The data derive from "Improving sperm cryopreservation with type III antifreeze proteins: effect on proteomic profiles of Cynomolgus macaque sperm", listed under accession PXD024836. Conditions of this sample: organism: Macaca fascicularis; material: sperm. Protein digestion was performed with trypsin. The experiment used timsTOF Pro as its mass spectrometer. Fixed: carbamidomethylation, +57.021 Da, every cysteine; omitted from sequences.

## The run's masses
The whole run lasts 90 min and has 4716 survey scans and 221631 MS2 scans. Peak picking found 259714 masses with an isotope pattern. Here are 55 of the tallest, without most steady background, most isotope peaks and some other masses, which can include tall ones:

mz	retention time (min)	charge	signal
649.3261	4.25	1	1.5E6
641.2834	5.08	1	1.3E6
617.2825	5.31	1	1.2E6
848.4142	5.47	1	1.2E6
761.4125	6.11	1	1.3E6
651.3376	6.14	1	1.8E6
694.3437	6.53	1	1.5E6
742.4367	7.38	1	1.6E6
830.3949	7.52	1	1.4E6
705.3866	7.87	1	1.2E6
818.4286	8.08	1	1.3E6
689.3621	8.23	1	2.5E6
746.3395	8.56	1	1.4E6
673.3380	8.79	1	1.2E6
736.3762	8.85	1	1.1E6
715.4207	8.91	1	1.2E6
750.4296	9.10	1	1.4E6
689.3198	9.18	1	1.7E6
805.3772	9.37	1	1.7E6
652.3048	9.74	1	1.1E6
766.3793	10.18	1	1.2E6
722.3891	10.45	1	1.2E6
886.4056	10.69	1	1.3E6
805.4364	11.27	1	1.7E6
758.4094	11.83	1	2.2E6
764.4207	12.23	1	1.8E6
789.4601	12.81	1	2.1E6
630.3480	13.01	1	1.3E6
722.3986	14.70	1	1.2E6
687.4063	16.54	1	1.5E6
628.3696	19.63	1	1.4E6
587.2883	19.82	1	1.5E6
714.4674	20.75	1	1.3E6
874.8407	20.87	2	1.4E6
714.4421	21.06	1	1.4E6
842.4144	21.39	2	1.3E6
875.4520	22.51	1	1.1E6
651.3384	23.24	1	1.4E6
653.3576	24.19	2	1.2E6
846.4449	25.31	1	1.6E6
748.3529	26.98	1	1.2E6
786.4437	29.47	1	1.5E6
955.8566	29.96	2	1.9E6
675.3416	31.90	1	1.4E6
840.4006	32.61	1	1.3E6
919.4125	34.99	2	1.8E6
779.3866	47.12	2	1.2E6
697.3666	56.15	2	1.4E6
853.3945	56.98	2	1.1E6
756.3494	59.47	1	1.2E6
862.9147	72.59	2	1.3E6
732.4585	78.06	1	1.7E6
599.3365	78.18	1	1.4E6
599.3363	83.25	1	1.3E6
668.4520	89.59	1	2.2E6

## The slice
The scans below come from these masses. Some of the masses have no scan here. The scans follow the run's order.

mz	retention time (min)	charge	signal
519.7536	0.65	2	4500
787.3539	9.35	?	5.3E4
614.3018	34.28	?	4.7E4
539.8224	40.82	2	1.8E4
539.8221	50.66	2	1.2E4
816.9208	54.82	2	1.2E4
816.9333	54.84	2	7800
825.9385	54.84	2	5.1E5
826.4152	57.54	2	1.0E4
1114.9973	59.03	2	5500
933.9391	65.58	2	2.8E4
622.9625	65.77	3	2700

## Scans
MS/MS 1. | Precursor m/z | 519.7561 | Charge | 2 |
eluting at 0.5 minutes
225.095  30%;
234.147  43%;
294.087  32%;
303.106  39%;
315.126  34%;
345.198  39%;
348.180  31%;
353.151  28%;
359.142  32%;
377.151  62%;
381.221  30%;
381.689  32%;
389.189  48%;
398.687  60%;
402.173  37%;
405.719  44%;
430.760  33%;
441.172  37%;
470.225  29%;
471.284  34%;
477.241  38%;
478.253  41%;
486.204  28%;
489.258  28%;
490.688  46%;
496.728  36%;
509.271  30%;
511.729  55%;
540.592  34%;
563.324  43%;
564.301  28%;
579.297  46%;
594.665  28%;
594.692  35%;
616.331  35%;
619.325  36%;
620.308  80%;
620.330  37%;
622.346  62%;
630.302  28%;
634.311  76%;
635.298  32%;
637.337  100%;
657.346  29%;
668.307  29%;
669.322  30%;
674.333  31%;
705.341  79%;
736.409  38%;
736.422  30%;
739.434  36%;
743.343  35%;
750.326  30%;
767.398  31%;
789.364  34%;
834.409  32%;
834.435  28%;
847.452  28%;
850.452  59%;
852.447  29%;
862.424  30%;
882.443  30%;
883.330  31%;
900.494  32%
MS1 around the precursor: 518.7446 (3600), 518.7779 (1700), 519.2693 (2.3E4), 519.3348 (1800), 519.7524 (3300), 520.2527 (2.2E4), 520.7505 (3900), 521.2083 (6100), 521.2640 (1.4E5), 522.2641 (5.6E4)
Peptide: GMNVQQHPK
Conf.: leaning
Explained peaks:
637.34,y5
620.31,y5-NH3
850.45,y7
303.11,b3
736.41,y6
402.17,b4
381.22,y3
509.27,y4

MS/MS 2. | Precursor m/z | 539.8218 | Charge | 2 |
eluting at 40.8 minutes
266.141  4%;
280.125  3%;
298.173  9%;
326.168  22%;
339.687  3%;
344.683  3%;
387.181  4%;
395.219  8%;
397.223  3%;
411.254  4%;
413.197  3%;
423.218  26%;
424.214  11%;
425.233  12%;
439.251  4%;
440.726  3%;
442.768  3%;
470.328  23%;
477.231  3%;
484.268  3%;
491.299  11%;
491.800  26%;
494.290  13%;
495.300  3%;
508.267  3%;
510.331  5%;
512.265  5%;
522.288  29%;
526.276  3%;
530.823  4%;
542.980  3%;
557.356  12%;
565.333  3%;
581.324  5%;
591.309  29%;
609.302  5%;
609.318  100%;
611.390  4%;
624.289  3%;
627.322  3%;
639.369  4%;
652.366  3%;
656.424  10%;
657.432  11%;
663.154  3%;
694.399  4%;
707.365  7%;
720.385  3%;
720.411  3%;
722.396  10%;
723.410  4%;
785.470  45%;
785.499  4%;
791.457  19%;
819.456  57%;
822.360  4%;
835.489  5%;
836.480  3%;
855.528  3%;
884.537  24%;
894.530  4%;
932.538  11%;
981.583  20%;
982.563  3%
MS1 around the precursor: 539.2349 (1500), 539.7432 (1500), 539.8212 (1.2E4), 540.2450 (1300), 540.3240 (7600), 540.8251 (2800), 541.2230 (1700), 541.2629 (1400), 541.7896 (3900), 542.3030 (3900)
Peptide: PPVEVSPLIK
Conf.: confident
Explained peaks:
609.32,b6
819.46,b8
785.47,y7
591.31,b6-H2O
522.29,b5
423.22,b4
884.54,y8
470.33,y4
326.17,internal PVE
981.58,y9
791.46,a8
494.29,a5
557.36,y5
425.23,internal PVEV
932.54,b9
491.30,y9++
656.42,y6
298.17,internal SPL
512.27,internal PVEVS
581.32,a6
411.25,internal SPLI
530.82,prec-H2O++
413.20,internal EVSP
442.77,y8++

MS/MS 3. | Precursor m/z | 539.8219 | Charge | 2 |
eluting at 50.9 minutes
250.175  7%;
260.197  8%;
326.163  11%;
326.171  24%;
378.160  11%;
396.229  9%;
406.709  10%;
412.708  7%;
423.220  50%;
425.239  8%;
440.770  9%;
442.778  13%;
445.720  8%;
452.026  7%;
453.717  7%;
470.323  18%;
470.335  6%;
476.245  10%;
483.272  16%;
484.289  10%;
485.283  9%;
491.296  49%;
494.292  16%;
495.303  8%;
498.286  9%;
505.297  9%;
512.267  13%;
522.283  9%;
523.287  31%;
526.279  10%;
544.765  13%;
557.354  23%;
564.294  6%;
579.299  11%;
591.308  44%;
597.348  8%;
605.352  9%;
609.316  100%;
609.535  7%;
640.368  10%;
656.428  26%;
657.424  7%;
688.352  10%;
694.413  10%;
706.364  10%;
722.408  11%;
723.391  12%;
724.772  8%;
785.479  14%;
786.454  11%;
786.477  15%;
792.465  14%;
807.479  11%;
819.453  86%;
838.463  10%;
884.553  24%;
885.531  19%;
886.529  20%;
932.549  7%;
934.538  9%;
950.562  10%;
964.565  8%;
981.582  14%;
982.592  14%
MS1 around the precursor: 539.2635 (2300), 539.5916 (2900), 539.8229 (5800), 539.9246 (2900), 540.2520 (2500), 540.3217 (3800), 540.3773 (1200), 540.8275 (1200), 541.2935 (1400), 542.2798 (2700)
The same precursor as scan 2, but 10 min later. The peaks in common include that scan's y4, y5, y6, y7, y8, y8++, y9 and y9++.
Peptide: PPVEVSPLIK
Conf.: confident
Explained peaks:
609.32,b6
819.45,b8
423.22,b4
491.30,y9++
591.31,b6-H2O
656.43,y6
884.55,y8
557.35,y5
494.29,a5
982.59,y9 M+1
785.48,y7
981.58,y9
442.78,y8++
512.27,internal PVEVS
688.35,b7-H2O
706.36,b7
522.28,b5
260.20,y2
964.57,y9-NH3
932.55,b9
470.34,y4

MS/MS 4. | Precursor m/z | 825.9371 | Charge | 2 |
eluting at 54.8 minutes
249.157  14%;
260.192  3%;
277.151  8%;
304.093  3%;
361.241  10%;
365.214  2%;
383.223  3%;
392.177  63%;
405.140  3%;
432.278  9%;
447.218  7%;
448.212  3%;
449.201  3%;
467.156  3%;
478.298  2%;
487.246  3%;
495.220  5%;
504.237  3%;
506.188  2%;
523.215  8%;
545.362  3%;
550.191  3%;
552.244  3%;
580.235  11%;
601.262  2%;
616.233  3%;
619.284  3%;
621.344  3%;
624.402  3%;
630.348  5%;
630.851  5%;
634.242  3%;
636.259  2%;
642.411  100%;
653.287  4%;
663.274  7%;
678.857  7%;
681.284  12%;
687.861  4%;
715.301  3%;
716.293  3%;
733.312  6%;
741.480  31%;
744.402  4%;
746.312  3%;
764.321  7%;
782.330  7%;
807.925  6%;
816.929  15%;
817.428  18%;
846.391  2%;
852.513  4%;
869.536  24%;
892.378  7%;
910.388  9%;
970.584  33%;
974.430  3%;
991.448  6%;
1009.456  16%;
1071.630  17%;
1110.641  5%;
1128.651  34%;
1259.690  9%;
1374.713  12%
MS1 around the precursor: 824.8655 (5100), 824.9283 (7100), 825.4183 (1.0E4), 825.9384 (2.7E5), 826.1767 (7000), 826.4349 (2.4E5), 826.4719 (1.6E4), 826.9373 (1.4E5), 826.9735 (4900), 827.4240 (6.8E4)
Peptide: YLDMGTTQVPLATLK
Conf.: confident
Explained peaks:
642.41,y6
392.18,b3
1128.65,y11
970.58,y9
741.48,y7
869.54,y8
817.43,prec-H2O++ M+1
1071.63,y10
1009.46,b9
816.93,prec-H2O++
249.16,a2
681.28,b6
1374.71,y13
580.24,b5
361.24,y3
432.28,y4
1259.69,y12
910.39,b8
523.22,b4
277.15,b2
764.32,b7-H2O
678.86,y13-H2O++
663.27,b6-H2O
892.38,b8-H2O
782.33,b7
991.45,b9-H2O
1110.64,y11-H2O
630.85,y12++ M+1
630.35,y12++
495.22,a4
687.86,y13++
852.51,y8-NH3
744.40,y14++
653.29,a6
545.36,y5
405.14,internal DMGT
621.34,y12-H2O++
624.40,y6-H2O
552.24,a5
304.09,internal DMG
260.19,y2
383.22,internal PLAT

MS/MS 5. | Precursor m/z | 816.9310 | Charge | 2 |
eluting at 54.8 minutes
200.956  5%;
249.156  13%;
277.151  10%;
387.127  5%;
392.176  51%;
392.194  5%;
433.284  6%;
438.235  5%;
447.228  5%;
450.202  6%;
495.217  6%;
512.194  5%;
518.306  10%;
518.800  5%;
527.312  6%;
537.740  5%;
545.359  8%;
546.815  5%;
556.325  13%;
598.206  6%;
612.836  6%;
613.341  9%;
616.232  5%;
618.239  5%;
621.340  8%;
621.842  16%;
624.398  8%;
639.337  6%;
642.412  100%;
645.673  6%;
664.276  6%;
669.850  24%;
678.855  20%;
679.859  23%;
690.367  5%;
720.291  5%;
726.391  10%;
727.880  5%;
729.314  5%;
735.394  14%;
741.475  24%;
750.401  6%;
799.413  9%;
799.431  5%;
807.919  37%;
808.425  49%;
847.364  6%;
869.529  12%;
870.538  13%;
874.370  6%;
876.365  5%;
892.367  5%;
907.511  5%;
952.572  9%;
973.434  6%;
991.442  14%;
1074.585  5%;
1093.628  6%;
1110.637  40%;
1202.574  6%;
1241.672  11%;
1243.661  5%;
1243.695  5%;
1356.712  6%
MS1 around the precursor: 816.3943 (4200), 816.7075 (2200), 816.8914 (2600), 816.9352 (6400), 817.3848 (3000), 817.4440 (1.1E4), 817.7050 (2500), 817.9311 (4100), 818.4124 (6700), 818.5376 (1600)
Against scan 4, the neutral mass is about 18.01 Da lighter. Recurring here: scan 4's b2, b3, y5, y6, y7 and y8. Moved by the same mass: scan 4's b8 to 892.37, b9 to 991.44, y9 to 952.57, y11 to 1110.64, y12 to 1241.67.
Peptide: YLDMGTT(-h2o)QVPLATLK
Conf.: leaning
Also possible: YLDMGT(-h2o)TQVPLATLK [doubtful]
Same sequence; the site is what is uncertain.
Explained peaks for the first candidate:
642.41,y6
392.18,b3
808.43,prec-H2O++ M+1
1110.64,y11
807.92,prec-H2O++
669.85,y13-H2O++
741.48,y7
678.86,y13++
735.39,y14++
991.44,b9
249.16,a2
870.54,y8 M+1
869.53,y8
1241.67,y12
726.39,y14-H2O++
277.15,b2
518.31,y10-H2O++
613.34,y12-NH3++ M+1
952.57,y9
624.40,y6-H2O
545.36,y5
621.34,y12++
612.84,y12-NH3++
527.31,y10++
973.43,b9-H2O
1356.71,y13
874.37,b8-H2O
892.37,b8
546.82,y11-H2O++
518.80,y10-NH3++

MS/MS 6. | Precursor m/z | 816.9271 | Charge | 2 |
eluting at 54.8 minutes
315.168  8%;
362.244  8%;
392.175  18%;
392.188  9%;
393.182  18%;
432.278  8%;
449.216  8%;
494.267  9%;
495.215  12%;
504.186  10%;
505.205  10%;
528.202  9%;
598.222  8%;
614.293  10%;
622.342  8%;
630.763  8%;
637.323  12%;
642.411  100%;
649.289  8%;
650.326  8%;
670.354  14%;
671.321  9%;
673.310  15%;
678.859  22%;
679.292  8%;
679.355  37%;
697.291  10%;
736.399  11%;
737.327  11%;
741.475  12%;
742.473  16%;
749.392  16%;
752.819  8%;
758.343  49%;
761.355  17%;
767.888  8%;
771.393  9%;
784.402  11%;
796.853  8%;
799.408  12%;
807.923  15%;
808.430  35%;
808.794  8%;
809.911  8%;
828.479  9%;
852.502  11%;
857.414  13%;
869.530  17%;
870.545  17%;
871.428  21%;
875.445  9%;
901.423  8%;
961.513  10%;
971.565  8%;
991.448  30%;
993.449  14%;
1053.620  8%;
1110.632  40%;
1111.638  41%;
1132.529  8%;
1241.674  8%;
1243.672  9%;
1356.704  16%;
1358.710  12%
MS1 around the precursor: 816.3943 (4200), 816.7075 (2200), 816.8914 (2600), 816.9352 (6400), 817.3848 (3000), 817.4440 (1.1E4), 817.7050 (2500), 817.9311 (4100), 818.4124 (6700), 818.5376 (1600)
Peptide: YLDMGT(-h2o)TQVPLATLK
Conf.: tentative
Also possible: YLDMGTT(-h2o)QVPLATLK [tentative]
Same sequence; the site is what is uncertain.
Explained peaks for the first candidate:
642.41,y6
1111.64,y11 M+1
1110.63,y11
808.43,prec-NH3++
991.45,b9
678.86,y13++
392.18,b3
869.53,y8
1356.70,y13
807.92,prec-H2O++
670.35,y13-NH3++
741.48,y7
852.50,y8-NH3
505.21,b4-H2O
432.28,y4
1241.67,y12
362.24,y7-H2O++
1053.62,y10

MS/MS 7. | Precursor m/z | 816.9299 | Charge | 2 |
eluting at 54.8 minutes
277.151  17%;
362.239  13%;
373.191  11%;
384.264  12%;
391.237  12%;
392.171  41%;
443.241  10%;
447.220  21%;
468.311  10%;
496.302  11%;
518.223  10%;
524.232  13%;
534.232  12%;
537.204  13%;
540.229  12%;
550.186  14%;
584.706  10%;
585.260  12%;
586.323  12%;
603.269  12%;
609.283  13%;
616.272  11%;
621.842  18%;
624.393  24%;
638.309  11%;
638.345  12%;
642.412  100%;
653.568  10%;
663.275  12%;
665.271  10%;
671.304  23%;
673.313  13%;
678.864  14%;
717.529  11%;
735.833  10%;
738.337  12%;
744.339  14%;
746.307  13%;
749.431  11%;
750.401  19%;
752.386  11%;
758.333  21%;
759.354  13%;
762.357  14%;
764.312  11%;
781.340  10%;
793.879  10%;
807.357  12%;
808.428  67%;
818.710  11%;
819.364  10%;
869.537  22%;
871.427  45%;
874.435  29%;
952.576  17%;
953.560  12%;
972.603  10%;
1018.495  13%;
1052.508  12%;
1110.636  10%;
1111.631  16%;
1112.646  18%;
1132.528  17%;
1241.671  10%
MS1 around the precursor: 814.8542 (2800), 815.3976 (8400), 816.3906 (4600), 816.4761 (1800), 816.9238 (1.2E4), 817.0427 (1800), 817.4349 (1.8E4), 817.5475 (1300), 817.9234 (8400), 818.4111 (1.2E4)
Peptide: YLDMGTT(-h2o)QVPLATLK
Conf.: doubtful
Explained peaks:
642.41,y6
808.43,prec-NH3++
392.17,b3
624.39,y6-H2O
869.54,y8
277.15,b2
952.58,y9
678.86,y13++
362.24,y7-H2O++
746.31,b7-H2O
663.28,b6-H2O
764.31,b7
1241.67,y12
1110.64,y11

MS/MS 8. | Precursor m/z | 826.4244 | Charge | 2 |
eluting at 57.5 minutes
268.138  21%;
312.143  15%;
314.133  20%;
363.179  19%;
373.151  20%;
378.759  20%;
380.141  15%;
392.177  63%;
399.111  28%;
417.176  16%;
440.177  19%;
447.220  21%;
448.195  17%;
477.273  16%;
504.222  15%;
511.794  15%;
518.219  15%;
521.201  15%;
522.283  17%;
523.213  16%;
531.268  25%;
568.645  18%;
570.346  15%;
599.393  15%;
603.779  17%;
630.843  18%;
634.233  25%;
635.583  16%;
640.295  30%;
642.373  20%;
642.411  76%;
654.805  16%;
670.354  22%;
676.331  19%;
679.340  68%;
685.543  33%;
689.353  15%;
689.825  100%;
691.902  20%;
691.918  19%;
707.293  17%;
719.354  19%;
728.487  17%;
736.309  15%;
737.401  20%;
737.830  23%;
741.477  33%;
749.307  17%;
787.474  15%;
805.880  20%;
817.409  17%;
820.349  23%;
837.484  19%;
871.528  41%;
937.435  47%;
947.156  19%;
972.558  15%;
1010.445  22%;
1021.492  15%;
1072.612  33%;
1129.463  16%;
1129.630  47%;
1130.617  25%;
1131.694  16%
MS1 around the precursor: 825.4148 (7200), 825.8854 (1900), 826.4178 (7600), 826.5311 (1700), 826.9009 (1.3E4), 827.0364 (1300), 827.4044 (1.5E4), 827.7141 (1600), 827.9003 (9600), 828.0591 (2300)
Relative to scan 4, this peptide measures about 0.97 Da heavier. Shared peaks include scan 4's b3, b4, y6 and y7. Moved by the same mass, divided by the ion's charge: that scan's b9 to 1010.45, y10 to 1072.61, y11 to 1129.63, y12++ to 630.84.
Peptide: YLDMGTTQ(deam)VPLATLK
Conf.: leaning
Explained peaks:
642.41,y6
679.34,y13-H2O++
392.18,b3
1129.63,y11
1072.61,y10
741.48,y7
1010.45,b9
630.84,y12++
817.41,prec-H2O++
523.21,b4

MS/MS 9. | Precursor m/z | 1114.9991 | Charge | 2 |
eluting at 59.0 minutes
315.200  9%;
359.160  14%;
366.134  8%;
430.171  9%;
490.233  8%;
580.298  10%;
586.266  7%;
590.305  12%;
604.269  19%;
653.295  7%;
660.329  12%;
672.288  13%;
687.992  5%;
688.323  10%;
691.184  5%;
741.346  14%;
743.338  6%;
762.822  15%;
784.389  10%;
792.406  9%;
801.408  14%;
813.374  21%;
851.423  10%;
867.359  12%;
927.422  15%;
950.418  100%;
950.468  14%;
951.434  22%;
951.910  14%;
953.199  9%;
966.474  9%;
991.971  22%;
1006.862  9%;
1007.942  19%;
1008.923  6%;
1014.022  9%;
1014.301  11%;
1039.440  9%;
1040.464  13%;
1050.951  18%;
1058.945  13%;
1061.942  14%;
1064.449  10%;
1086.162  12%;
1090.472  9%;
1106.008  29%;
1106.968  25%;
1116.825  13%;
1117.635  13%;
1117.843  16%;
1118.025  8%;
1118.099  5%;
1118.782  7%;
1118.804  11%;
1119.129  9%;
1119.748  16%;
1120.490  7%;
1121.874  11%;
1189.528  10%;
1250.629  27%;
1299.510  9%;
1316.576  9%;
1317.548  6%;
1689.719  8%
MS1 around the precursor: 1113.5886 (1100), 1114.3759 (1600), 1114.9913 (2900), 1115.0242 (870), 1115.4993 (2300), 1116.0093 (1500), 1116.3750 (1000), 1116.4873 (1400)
Peptide: ITDPNFINNCLDAHNEWR
Conf.: confident
Explained peaks:
950.42,y15++
1106.01,prec-H2O++
813.37,b14++
1007.94,y16++
927.42,y7
762.82,y12-NH3++
741.35,y5
801.41,b7
660.33,a6
784.39,b7-NH3
1189.53,b10
688.32,b6
430.17,internal NEW
490.23,y3
586.27,y4-H2O

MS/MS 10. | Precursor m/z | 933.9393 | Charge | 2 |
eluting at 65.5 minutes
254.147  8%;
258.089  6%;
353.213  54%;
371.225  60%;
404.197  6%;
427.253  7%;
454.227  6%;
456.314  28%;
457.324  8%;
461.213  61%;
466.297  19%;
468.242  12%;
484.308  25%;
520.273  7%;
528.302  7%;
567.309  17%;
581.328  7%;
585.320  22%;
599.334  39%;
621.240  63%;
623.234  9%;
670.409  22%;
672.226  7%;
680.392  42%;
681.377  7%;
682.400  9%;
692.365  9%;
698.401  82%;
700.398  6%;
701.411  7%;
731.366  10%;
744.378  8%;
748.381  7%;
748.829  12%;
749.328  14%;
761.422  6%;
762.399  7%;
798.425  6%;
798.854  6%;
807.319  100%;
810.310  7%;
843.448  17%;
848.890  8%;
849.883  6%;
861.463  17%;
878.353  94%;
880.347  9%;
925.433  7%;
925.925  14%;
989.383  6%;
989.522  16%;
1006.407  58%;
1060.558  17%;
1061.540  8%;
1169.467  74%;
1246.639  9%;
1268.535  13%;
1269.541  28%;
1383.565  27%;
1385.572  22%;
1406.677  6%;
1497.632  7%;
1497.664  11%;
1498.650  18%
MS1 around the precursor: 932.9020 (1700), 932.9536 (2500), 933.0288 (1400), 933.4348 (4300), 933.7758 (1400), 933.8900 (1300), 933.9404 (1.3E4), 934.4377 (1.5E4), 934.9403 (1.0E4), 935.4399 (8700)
Peptide: GLTVIDVYQAWCGPCK
Conf.: confident
Explained peaks:
807.32,y6
878.35,y7
698.40,b7
1169.47,y9
621.24,y5
461.21,y4
371.23,b4
1006.41,y8
353.21,b4-H2O
680.39,b7-H2O
599.33,b6
456.31,a5
1383.57,y11
484.31,b5
670.41,a7
466.30,b5-H2O
843.45,b8-H2O
861.46,b8
1060.56,b10
989.52,b9
749.33,y12++ M+1
1268.54,y10
748.83,y12++
1246.64,b11
254.15,b3-H2O
848.89,y14++
581.33,b6-H2O
427.25,internal VIDV
925.43,prec-NH3++
404.20,y3
1406.68,b12
989.38,y8-NH3
258.09,internal PC

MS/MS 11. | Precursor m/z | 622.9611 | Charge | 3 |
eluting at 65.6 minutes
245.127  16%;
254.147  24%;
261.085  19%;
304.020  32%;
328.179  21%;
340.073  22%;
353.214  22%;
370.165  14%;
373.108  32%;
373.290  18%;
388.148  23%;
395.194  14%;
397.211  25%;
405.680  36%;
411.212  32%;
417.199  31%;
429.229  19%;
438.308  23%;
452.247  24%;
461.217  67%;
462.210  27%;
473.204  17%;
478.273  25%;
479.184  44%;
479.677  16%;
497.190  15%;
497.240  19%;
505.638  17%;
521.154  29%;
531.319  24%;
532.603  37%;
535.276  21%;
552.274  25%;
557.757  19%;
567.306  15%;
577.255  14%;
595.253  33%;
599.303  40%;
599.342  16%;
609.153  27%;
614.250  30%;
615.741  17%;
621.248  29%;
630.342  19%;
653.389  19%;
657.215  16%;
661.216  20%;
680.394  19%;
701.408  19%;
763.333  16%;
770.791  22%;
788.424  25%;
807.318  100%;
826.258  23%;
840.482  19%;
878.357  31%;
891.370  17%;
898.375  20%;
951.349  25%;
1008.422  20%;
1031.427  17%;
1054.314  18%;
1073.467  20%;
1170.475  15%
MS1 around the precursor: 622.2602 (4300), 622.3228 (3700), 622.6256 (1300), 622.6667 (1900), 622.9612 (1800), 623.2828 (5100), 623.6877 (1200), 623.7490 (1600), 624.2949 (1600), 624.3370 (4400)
Same neutral mass as scan 10, at another charge and at about the same time. The peaks in common include scan 10's b6, y4, y5, y6 and y7.
Peptide: GLTVIDVYQAWCGPCK
Conf.: fairly confident
Explained peaks:
807.32,y6
461.22,y4
878.36,y7
621.25,y5
254.15,b3-H2O
353.21,b4-H2O
680.39,b7-H2O
599.34,b6

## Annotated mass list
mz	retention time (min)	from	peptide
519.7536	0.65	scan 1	GMNVQQHPK (uncertain)
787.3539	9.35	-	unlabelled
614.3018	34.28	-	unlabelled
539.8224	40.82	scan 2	PPVEVSPLIK
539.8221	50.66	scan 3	PPVEVSPLIK
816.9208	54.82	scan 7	YLDMGTT(-h2o)QVPLATLK (only a guess)
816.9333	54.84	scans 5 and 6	YLDMGTT(-h2o)QVPLATLK (site uncertain)
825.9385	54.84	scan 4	YLDMGTTQVPLATLK
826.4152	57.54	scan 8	YLDMGTTQ(deam)VPLATLK (uncertain)
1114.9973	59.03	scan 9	ITDPNFINNCLDAHNEWR
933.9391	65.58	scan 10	GLTVIDVYQAWCGPCK
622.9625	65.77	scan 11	GLTVIDVYQAWCGPCK